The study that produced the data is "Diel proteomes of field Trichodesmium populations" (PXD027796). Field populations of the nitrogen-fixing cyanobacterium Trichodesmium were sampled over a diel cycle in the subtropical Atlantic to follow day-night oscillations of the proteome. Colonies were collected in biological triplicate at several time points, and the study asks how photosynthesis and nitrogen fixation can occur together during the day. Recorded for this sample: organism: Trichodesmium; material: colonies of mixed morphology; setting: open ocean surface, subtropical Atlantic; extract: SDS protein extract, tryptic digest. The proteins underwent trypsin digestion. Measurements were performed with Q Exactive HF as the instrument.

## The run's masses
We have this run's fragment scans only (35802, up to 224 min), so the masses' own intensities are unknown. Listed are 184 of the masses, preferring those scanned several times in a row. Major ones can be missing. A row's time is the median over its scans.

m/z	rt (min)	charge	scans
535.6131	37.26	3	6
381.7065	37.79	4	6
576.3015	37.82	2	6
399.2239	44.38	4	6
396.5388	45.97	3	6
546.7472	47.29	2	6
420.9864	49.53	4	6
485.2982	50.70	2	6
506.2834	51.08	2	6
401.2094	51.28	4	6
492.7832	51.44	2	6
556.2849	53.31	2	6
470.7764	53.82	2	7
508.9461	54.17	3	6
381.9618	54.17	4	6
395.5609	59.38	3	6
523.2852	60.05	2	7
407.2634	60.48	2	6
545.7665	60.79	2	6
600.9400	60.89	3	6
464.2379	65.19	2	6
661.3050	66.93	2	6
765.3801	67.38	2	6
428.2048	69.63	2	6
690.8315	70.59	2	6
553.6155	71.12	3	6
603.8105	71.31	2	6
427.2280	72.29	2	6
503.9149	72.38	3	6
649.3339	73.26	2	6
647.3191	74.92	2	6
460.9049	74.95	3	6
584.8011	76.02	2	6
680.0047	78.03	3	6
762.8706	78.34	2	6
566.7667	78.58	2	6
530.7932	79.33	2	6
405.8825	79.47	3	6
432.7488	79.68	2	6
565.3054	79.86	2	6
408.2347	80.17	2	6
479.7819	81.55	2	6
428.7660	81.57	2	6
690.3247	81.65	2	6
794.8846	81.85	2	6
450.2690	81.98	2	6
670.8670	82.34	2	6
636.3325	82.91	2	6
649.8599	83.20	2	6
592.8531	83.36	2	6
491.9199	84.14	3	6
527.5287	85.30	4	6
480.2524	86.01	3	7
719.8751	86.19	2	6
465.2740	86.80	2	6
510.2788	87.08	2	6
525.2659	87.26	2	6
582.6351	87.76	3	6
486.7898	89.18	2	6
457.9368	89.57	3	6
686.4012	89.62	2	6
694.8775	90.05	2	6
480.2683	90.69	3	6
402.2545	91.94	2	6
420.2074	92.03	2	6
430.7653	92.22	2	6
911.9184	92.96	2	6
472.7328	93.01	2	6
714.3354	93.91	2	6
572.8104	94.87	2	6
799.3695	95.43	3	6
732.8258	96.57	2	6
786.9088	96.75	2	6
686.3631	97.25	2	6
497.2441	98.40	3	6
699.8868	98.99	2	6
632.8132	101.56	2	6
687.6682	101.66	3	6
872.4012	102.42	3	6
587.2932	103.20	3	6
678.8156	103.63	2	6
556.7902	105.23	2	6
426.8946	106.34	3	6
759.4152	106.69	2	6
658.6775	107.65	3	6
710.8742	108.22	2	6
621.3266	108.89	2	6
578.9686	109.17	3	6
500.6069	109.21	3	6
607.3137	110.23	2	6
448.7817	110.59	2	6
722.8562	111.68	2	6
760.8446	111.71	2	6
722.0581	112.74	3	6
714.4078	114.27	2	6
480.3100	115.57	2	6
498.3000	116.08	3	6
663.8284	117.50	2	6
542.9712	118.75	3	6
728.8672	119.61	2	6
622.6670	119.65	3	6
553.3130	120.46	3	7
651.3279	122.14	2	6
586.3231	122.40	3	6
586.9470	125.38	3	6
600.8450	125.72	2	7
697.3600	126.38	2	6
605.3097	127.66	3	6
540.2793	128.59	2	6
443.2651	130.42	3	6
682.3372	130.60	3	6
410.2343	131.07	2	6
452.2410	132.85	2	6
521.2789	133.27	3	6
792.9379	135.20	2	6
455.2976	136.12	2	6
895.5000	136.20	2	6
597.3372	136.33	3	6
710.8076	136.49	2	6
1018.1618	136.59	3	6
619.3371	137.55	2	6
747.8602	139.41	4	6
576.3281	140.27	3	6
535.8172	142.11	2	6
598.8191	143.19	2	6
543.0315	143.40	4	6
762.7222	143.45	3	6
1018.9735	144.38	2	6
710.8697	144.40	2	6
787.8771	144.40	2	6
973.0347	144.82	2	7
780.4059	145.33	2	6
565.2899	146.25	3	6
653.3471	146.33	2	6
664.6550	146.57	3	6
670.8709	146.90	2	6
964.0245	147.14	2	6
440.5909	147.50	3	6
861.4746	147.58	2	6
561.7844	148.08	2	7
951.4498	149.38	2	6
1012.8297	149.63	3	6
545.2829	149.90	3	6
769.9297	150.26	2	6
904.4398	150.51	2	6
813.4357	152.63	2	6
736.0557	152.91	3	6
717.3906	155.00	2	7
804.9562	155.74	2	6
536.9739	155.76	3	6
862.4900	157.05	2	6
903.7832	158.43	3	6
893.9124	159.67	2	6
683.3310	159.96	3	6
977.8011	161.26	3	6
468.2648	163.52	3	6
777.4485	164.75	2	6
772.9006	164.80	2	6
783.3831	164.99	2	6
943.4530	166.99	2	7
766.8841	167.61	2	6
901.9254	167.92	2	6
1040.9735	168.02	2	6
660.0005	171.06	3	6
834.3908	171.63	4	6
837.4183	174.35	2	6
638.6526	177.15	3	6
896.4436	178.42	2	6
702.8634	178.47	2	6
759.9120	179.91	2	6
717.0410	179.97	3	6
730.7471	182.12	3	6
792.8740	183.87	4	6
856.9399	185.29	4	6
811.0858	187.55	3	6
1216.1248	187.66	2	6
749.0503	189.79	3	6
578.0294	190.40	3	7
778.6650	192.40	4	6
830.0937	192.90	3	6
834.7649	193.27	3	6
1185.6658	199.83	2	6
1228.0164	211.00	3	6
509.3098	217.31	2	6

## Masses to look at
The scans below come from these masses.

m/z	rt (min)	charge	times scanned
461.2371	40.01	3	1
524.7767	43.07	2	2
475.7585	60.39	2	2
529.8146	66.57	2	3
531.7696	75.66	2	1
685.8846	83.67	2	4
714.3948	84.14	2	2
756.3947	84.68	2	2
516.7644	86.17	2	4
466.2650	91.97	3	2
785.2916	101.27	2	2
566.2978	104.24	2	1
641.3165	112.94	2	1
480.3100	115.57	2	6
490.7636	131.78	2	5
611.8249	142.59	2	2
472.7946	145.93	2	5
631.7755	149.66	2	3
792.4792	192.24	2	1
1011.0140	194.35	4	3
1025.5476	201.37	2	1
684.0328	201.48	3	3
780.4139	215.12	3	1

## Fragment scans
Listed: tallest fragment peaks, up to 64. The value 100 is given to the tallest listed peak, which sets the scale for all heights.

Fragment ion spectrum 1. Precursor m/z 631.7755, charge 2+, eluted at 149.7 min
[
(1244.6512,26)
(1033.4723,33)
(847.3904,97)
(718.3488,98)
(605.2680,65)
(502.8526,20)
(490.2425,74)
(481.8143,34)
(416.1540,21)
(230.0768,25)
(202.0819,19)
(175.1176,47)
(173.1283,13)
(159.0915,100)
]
Call: NDWEIDWER
Estimated probability: 0.99
Peak identities: 175.1176 [y1]; 490.2425 [y3]; 605.2680 [y4]; 718.3488 [y5]; 847.3904 [y6]; 1033.4723 [y7]; 230.0768 [b2]; 416.1540 [b3]; 202.0819 [a2]; 159.0915 [immonium W]

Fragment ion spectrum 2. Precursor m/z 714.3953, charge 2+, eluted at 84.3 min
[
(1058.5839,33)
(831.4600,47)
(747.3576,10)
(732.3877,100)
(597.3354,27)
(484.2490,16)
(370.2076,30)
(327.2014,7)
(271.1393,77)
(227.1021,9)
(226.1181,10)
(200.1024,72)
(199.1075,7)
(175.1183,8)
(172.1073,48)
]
Call: (cam)-AAAVNIVPTSTGAAK
Estimated probability: 0.40
Peak identities: 732.3877 [y8]; 831.4600 [y9]; 1058.5839 [y11]; 200.1024 [b2]; 271.1393 [b3]; 370.2076 [b4]; 484.2490 [b5]; 597.3354 [b6]; 172.1073 [a2]; 199.1075 [int(PT)]; 327.2014 [int(VNI)]

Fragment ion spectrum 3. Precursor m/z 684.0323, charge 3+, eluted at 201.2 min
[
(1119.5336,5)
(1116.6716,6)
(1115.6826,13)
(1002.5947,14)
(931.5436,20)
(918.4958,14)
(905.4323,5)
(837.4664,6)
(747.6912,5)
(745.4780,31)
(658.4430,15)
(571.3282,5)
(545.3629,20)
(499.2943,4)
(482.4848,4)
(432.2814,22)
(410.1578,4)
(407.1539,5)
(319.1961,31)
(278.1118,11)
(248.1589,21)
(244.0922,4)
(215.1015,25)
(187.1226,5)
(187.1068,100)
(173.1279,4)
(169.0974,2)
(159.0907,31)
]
Call: DVYNEGEKLAWSIIIATK
Estimated probability: 0.99
Peak identities: 248.1589 [y2]; 319.1961 [y3]; 432.2814 [y4]; 545.3629 [y5]; 658.4430 [y6]; 745.4780 [y7]; 1002.5947 [y9]; 1115.6826 [y10]; 918.4958 [y16^2]; 215.1015 [b2]; 1119.5336 [b10]; 187.1068 [a2]; 244.0922 [int(NE)]; 278.1118 [int(YN)]; 407.1539 [int(YNE)]; 159.0907 [immonium W]

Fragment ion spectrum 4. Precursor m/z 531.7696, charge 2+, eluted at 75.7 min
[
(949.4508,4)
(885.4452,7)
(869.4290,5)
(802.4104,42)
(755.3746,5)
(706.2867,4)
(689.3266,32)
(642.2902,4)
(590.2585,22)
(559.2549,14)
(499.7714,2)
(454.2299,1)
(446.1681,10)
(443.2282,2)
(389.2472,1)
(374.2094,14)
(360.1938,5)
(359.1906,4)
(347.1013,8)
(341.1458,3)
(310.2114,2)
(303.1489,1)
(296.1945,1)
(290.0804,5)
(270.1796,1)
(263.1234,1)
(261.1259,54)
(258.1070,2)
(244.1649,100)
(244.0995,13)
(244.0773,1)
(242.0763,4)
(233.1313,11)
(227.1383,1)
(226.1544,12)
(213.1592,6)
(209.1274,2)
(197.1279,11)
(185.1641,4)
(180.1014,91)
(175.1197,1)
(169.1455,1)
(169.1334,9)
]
Call: IM(ox)IVGC(pam)DPK
Estimated probability: 0.75
Peak identities: 244.1649 [y2]; 359.1906 [y3]; 590.2585 [y5]; 689.3266 [y6]; 802.4104 [y7]; 949.4508 [y8]; 261.1259 [b2]; 374.2094 [b3]; 226.1544 [y2-18]; 227.1383 [y2-17]; 885.4452 [y8-64]; 197.1279 [b2-64]; 310.2114 [b3-64]; 755.3746 [b7-64]; 233.1313 [a2]; 499.7714 [parent-64^2]; 185.1641 [int(IV-28)]; 213.1592 [int(IV)]; 270.1796 [int(IVG)]; 290.0804 [int(C(pam)D)]; 347.1013 [int(GC(pam)D)]; 360.1938 [int(M(ox)IV)]; 446.1681 [int(VGC(pam)D)]

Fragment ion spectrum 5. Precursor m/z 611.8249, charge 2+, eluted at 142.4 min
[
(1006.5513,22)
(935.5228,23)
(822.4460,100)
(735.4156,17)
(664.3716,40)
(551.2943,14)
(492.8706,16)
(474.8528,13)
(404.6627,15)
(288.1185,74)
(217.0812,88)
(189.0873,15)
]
Call: TDALSALQFTR
Estimated probability: 0.99
Peak identities: 551.2943 [y4]; 664.3716 [y5]; 735.4156 [y6]; 822.4460 [y7]; 935.5228 [y8]; 1006.5513 [y9]; 217.0812 [b2]; 288.1185 [b3]; 189.0873 [a2]

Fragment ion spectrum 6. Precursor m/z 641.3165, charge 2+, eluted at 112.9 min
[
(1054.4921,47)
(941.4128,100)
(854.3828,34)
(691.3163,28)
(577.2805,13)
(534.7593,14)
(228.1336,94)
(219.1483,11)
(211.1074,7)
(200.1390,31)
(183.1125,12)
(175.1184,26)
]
Call: not identified

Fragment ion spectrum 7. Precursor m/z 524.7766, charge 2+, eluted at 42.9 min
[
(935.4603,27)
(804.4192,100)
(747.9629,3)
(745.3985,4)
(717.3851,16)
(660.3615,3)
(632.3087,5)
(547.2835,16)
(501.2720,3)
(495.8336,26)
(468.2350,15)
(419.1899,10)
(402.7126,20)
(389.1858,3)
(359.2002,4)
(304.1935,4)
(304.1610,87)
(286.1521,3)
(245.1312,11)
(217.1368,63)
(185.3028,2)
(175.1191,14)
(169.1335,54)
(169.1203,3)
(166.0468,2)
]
Call: IMSGIKDER
Estimated probability: 0.99
Peak identities: 175.1191 [y1]; 304.1610 [y2]; 419.1899 [y3]; 547.2835 [y4]; 660.3615 [y5]; 717.3851 [y6]; 359.2002 [y6^2]; 804.4192 [y7]; 402.7126 [y7^2]; 935.4603 [y8]; 468.2350 [y8^2]; 245.1312 [b2]; 389.1858 [b4]; 745.3985 [b7]; 286.1521 [y2-18]; 217.1368 [a2]

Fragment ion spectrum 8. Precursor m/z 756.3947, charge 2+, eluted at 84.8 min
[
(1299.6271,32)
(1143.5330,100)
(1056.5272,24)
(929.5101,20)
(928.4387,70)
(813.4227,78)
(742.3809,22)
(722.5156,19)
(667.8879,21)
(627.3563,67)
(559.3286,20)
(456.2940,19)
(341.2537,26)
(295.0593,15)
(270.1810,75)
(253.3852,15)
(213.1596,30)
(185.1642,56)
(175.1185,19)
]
Call: IVGVSQDAN(deam)GNPALR
Estimated probability: 0.99
Peak identities: 175.1185 [y1]; 456.2940 [y4]; 627.3563 [y6]; 742.3809 [y7]; 813.4227 [y8]; 928.4387 [y9]; 1143.5330 [y11]; 1299.6271 [y13]; 213.1596 [b2]; 270.1810 [b3]; 185.1642 [a2]

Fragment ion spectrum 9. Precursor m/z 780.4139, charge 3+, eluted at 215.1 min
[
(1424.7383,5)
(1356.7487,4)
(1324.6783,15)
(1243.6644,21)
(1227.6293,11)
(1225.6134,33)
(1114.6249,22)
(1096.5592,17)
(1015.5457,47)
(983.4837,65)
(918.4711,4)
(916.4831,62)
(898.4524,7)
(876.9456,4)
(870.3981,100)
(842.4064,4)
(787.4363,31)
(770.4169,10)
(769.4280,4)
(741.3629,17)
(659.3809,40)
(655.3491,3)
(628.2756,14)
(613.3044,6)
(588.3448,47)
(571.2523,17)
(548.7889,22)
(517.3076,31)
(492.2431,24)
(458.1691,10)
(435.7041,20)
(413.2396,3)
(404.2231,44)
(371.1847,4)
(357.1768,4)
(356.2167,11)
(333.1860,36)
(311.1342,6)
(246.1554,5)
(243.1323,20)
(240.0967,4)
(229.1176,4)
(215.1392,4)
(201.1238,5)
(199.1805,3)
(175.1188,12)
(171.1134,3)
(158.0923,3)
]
Call: M(ox)D(-h2o)NVIGLEIIEVVEQAAIASAR
Estimated probability: 0.85
Peak identities: 175.1188 [y1]; 246.1554 [y2]; 333.1860 [y3]; 404.2231 [y4]; 517.3076 [y5]; 588.3448 [y6]; 659.3809 [y7]; 787.4363 [y8]; 916.4831 [y9]; 1015.5457 [y10]; 1114.6249 [y11]; 1243.6644 [y12]; 1356.7487 [y13]; 458.1691 [b4]; 571.2523 [b5]; 628.2756 [b6]; 741.3629 [b7]; 870.3981 [b8]; 983.4837 [b9]; 1096.5592 [b10]; 1225.6134 [b11]; 1324.6783 [b12]; 158.0923 [y1-17]; 769.4280 [y8-18]; 770.4169 [y8-17]; 842.4064 [a8]; 171.1134 [int(IG)]; 201.1238 [int(EV-28)]; 215.1392 [int(LE-28)]; 229.1176 [int(EV)]; 243.1323 [int(LE)]; 311.1342 [int(D(-h2o)NV)]; 356.2167 [int(LEI)]; 357.1768 [int(VEQ)]; 413.2396 [int(IGLE)]

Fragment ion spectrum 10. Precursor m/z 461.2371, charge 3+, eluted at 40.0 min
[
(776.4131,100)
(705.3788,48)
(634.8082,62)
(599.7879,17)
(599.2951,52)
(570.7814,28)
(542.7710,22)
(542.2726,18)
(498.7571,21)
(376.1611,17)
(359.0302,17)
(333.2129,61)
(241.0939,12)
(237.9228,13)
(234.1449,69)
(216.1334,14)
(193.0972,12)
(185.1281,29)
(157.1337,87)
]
Call: IAGGSGYAEKDVSK
Estimated probability: 0.99
Peak identities: 234.1449 [y2]; 333.2129 [y3]; 705.3788 [y6]; 776.4131 [y7]; 498.7571 [y9^2]; 542.2726 [y10^2]; 570.7814 [y11^2]; 599.2951 [y12^2]; 634.8082 [y13^2]; 185.1281 [b2]; 216.1334 [y2-18]; 157.1337 [a2]; 542.7710 [y10^2 13C]

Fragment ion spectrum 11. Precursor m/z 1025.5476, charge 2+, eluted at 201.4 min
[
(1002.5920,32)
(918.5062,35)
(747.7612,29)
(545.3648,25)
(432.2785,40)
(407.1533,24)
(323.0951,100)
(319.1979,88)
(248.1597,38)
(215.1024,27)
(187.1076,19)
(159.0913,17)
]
The same neutral mass as scan 3, in a different charge state and at about the same time. Shared peaks include that scan's b2, y2, y3, y4, y5, y9 and y16^2.
Call: DVYNEGEKLAWSIIIATK
Estimated probability: 0.90
Peak identities: 248.1597 [y2]; 319.1979 [y3]; 432.2785 [y4]; 545.3648 [y5]; 1002.5920 [y9]; 918.5062 [y16^2]; 215.1024 [b2]; 187.1076 [a2]; 407.1533 [int(YNE)]; 159.0913 [immonium W]

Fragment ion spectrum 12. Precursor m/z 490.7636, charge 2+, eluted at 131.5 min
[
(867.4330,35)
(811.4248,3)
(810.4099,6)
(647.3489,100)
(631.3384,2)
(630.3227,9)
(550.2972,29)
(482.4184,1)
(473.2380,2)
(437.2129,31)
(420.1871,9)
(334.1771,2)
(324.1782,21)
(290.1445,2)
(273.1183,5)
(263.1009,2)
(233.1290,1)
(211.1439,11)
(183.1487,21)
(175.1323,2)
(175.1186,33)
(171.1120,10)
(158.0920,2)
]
Call: IGYPIFDR
Estimated probability: 0.85
Competing matches: IGYPLFDR - 0.15
Mass alone cannot separate the I and L versions.
Peak identities, assuming the first: 175.1186 [y1]; 290.1445 [y2]; 437.2129 [y3]; 550.2972 [y4]; 647.3489 [y5]; 324.1782 [y5^2]; 810.4099 [y6]; 867.4330 [y7]; 171.1120 [b2]; 334.1771 [b3]; 158.0920 [y1-17]; 273.1183 [y2-17]; 420.1871 [y3-17]; 630.3227 [y5-17]; 183.1487 [int(PI-28)]; 211.1439 [int(PI)]; 263.1009 [int(FD)]; 473.2380 [int(PIFD)]

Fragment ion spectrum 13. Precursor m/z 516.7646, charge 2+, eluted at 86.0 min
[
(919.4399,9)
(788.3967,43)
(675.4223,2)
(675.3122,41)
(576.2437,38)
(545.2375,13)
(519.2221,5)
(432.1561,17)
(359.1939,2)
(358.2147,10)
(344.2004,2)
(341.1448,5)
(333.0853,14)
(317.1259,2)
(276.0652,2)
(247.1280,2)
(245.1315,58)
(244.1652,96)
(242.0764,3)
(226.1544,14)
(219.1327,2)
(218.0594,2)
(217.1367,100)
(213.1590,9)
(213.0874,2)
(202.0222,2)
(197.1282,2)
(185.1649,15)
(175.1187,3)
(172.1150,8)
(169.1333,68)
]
Call: IMIVGC(cam)DPK
Estimated probability: 0.99
Peak identities: 244.1652 [y2]; 359.1939 [y3]; 519.2221 [y4]; 576.2437 [y5]; 675.3122 [y6]; 788.3967 [y7]; 919.4399 [y8]; 245.1315 [b2]; 358.2147 [b3]; 226.1544 [y2-18]; 217.1367 [a2]; 185.1649 [int(IV-28)]; 213.0874 [int(DP)]; 213.1590 [int(IV)]; 218.0594 [int(GC(cam))]; 276.0652 [int(C(cam)D)]; 317.1259 [int(VGC(cam))]; 333.0853 [int(GC(cam)D)]; 344.2004 [int(MIV)]; 432.1561 [int(VGC(cam)D)]

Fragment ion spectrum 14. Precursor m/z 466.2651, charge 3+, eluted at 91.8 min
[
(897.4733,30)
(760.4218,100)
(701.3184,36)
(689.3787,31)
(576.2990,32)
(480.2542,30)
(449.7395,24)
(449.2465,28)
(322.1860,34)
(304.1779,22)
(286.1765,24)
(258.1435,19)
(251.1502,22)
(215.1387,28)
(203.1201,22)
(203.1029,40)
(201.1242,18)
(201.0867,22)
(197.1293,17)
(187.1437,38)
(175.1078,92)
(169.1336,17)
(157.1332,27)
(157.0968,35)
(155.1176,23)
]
Call: TTLALHAIAETQK
Estimated probability: 0.90
Peak identities: 576.2990 [y5]; 689.3787 [y6]; 760.4218 [y7]; 897.4733 [y8]; 449.2465 [y8^2]; 203.1029 [b2]; 258.1435 [y2-17]; 175.1078 [a2]; 187.1437 [int(TL-28)]; 197.1293 [int(TL-18)]; 201.0867 [int(AE)]; 215.1387 [int(TL)]; 251.1502 [int(LH)]; 286.1765 [int(TLA)]; 322.1860 [int(ALH)]

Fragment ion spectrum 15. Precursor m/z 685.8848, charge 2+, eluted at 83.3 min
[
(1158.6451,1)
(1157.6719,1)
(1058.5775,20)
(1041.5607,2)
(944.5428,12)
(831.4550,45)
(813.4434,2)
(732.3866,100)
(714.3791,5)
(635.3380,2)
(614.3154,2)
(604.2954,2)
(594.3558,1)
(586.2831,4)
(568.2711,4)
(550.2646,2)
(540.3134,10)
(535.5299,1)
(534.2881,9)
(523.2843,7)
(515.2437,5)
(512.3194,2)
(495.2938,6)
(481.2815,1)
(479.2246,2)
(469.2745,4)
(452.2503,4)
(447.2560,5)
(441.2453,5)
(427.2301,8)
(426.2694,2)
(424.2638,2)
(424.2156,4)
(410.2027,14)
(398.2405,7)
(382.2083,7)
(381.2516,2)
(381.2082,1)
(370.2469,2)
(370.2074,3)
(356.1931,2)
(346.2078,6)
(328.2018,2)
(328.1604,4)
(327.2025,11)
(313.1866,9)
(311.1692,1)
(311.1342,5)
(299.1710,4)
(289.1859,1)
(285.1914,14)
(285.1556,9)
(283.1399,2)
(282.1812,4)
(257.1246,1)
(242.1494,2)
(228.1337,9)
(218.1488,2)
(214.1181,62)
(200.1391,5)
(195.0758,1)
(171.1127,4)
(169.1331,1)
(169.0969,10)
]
Call: AAAVNIVPTSTGAAK
Estimated probability: 0.99
Peak identities: 218.1488 [y2]; 289.1859 [y3]; 346.2078 [y4]; 447.2560 [y5]; 534.2881 [y6]; 635.3380 [y7]; 732.3866 [y8]; 831.4550 [y9]; 944.5428 [y10]; 1058.5775 [y11]; 214.1181 [b3]; 313.1866 [b4]; 427.2301 [b5]; 540.3134 [b6]; 200.1391 [y2-18]; 714.3791 [y8-18]; 813.4434 [y9-18]; 1041.5607 [y11-17]; 410.2027 [b5-17]; 523.2843 [b6-17]; 285.1914 [a4]; 512.3194 [a6]; 171.1127 [int(AV)]; 228.1337 [int(NI)]; 242.1494 [int(AAV)]; 285.1556 [int(AVN)]; 327.2025 [int(VNI)]; 356.1931 [int(AAVN)]; 398.2405 [int(AVNI)]; 426.2694 [int(VNIV)]; 515.2437 [int(PTSTGA)]

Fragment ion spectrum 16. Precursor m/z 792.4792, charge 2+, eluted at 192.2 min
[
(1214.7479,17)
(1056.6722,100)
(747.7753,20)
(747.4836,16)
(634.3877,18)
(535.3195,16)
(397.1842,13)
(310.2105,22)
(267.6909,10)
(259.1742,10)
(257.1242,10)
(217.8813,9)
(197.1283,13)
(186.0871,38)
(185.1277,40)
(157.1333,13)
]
Call: IAGQGTPVLIVQFLK
Estimated probability: 0.90
Peak identities: 535.3195 [y4]; 634.3877 [y5]; 747.4836 [y6]; 1056.6722 [y9]; 1214.7479 [y11]; 185.1277 [b2]; 157.1333 [a2]; 186.0871 [int(GQ)]; 197.1283 [int(PV)]; 257.1242 [int(AGQ)]; 310.2105 [int(PVL)]

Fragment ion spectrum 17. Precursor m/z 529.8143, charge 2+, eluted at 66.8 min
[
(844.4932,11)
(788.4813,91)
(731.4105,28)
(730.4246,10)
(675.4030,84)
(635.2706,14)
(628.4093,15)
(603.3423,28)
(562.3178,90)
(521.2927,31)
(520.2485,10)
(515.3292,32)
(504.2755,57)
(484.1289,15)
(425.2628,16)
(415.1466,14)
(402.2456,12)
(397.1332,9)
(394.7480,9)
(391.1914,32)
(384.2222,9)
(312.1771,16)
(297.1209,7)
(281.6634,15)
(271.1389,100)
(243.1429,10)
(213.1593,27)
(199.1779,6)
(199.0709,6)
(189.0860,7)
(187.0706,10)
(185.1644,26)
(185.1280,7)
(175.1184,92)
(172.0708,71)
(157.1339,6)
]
Call: NGVLLHIHR
Estimated probability: 0.99
Peak identities: 175.1184 [y1]; 312.1771 [y2]; 425.2628 [y3]; 562.3178 [y4]; 281.6634 [y4^2]; 675.4030 [y5]; 788.4813 [y6]; 394.7480 [y6^2]; 172.0708 [b2]; 271.1389 [b3]; 384.2222 [b4]; 730.4246 [b7-17]; 243.1429 [a3]; 185.1644 [int(VL-28)]; 213.1593 [int(VL)]

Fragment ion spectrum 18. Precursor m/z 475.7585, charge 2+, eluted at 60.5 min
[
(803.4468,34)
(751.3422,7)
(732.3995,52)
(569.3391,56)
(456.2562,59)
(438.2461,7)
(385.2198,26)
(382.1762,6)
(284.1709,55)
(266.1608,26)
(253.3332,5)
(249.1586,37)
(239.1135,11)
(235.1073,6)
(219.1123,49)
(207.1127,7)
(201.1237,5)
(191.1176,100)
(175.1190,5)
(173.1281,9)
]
Call: FAYIATHK
Estimated probability: 0.99
Peak identities: 284.1709 [y2]; 385.2198 [y3]; 456.2562 [y4]; 569.3391 [y5]; 732.3995 [y6]; 803.4468 [y7]; 219.1123 [b2]; 382.1762 [b3]; 266.1608 [y2-18]; 438.2461 [y4-18]; 191.1176 [a2]; 207.1127 [int(AY-28)]; 235.1073 [int(AY)]; 239.1135 [int(TH)]

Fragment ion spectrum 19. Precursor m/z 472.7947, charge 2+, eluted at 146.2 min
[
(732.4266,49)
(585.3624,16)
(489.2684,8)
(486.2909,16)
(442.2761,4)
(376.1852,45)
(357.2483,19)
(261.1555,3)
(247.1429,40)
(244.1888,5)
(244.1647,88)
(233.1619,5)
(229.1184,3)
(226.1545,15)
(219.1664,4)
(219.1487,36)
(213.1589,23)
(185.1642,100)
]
Call: LVFVELPK
Estimated probability: 0.99
Peak identities: 244.1647 [y2]; 357.2483 [y3]; 486.2909 [y4]; 585.3624 [y5]; 732.4266 [y6]; 213.1589 [b2]; 226.1545 [y2-18]; 185.1642 [a2]; 219.1487 [int(VF-28)]; 229.1184 [int(VE)]; 247.1429 [int(VF)]; 376.1852 [int(FVE)]; 489.2684 [int(FVEL)]

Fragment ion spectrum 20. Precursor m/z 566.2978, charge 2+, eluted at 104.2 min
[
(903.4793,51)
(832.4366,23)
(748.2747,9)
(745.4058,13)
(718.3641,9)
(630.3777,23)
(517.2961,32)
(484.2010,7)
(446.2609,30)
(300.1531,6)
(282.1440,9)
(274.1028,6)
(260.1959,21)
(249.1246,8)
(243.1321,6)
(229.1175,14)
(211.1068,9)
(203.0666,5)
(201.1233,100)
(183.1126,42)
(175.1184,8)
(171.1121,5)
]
Call: EVASDLAGELK
Estimated probability: 0.99
Peak identities: 260.1959 [y2]; 446.2609 [y4]; 517.2961 [y5]; 630.3777 [y6]; 745.4058 [y7]; 832.4366 [y8]; 903.4793 [y9]; 229.1175 [b2]; 300.1531 [b3]; 211.1068 [b2-18]; 282.1440 [b3-18]; 484.2010 [b5-18]; 201.1233 [a2]; 171.1121 [int(VA)]; 203.0666 [int(SD)]; 243.1321 [int(EL)]; 274.1028 [int(ASD)]

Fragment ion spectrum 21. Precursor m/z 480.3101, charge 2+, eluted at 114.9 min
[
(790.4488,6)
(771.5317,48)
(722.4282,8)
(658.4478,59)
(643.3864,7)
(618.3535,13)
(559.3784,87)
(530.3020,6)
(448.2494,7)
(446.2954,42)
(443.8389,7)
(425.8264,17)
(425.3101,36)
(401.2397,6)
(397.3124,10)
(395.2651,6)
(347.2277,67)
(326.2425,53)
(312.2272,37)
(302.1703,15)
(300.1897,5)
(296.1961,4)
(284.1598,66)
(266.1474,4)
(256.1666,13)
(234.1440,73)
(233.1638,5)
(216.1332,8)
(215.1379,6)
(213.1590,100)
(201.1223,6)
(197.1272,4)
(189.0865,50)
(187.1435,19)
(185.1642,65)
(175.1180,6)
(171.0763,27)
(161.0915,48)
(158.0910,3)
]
Call: STLVIVISK
Estimated probability: 0.85
Competing matches: STLVLVISK - 0.15
Mass alone cannot separate the I and L versions.
Peak identities, assuming the first: 234.1440 [y2]; 347.2277 [y3]; 446.2954 [y4]; 559.3784 [y5]; 658.4478 [y6]; 771.5317 [y7]; 189.0865 [b2]; 302.1703 [b3]; 401.2397 [b4]; 216.1332 [y2-18]; 215.1379 [y4-17^2]; 171.0763 [b2-18]; 284.1598 [b3-18]; 161.0915 [a2]; 185.1642 [int(LV-28)]; 201.1223 [int(IS)]; 213.1590 [int(LV)]; 300.1897 [int(VIS)]; 312.2272 [int(VIV)]; 326.2425 [int(LVI)]; 425.3101 [int(LVIV)]

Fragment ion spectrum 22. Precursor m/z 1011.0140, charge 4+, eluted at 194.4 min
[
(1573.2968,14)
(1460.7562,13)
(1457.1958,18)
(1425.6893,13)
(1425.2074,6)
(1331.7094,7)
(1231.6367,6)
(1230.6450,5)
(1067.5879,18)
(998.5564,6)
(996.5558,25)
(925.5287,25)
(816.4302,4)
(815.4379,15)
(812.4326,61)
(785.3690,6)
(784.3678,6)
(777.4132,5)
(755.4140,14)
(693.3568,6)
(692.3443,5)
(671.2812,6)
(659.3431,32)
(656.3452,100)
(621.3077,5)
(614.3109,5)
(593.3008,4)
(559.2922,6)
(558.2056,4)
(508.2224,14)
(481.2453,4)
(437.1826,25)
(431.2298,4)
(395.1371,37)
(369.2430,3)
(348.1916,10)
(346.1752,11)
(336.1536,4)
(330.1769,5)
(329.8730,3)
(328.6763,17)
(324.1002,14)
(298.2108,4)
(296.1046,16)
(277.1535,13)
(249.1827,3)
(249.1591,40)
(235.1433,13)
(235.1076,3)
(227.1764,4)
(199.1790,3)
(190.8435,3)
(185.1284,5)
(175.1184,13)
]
Call: YIC(cam)YALLAGDASVLNDRC(cam)LNGLKETYAALGVPAGNAAR
Estimated probability: 0.90
Peak identities: 175.1184 [y1]; 431.2298 [y4]; 559.2922 [y6]; 656.3452 [y7]; 328.6763 [y7^2]; 755.4140 [y8]; 812.4326 [y9]; 925.5287 [y10]; 996.5558 [y11]; 1067.5879 [y12]; 1230.6450 [y13]; 1331.7094 [y14]; 1460.7562 [y15]; 277.1535 [b2]; 437.1826 [b3]; 671.2812 [b5]; 784.3678 [b6]; 249.1591 [a2]; 185.1284 [int(AL)]; 199.1790 [int(LL-28)]; 227.1764 [int(LL)]; 235.1076 [int(YA)]; 296.1046 [int(C(cam)Y-28)]; 298.2108 [int(ALL)]; 324.1002 [int(C(cam)Y)]; 336.1536 [int(TYA)]; 348.1916 [int(YAL)]; 395.1371 [int(C(cam)YA)]; 508.2224 [int(IC(cam)YA)]

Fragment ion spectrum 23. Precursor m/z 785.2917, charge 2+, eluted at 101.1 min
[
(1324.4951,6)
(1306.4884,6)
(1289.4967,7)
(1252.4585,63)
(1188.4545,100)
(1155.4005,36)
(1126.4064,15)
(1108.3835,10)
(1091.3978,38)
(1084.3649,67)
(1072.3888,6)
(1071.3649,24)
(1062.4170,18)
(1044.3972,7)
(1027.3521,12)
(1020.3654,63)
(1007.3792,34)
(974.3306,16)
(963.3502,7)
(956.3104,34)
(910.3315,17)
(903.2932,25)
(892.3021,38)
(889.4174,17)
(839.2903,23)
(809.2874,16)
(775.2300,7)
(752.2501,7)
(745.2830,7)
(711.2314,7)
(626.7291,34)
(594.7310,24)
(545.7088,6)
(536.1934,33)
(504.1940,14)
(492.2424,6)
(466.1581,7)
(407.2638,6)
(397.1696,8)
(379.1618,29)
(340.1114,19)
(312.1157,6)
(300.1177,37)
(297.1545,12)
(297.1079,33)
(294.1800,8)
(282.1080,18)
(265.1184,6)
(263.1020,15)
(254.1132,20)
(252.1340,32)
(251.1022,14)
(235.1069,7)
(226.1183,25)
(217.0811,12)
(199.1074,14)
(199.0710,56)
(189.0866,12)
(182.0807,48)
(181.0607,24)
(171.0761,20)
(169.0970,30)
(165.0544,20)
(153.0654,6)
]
Call: not identified

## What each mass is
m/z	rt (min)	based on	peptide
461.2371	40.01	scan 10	IAGGSGYAEKDVSK
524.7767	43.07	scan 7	IMSGIKDER
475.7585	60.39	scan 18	FAYIATHK
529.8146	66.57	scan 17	NGVLLHIHR
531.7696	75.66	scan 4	IM(ox)IVGC(pam)DPK (uncertain)
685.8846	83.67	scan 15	AAAVNIVPTSTGAAK
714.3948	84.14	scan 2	(cam)-AAAVNIVPTSTGAAK (only a guess)
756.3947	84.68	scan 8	IVGVSQDAN(deam)GNPALR
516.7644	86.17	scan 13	IMIVGC(cam)DPK
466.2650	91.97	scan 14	TTLALHAIAETQK
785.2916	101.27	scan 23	unlabelled
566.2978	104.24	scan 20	EVASDLAGELK
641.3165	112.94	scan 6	unlabelled
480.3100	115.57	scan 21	STLVIVISK
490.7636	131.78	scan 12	IGYPIFDR
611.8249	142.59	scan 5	TDALSALQFTR
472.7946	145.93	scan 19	LVFVELPK
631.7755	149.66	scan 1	NDWEIDWER
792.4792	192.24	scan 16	IAGQGTPVLIVQFLK
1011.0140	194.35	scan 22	YIC(cam)YALLAGDASVLNDRC(cam)LNGLKETYAALGVPAGNAAR
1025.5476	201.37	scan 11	DVYNEGEKLAWSIIIATK
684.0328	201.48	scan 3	DVYNEGEKLAWSIIIATK
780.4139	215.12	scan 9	M(ox)D(-h2o)NVIGLEIIEVVEQAAIASAR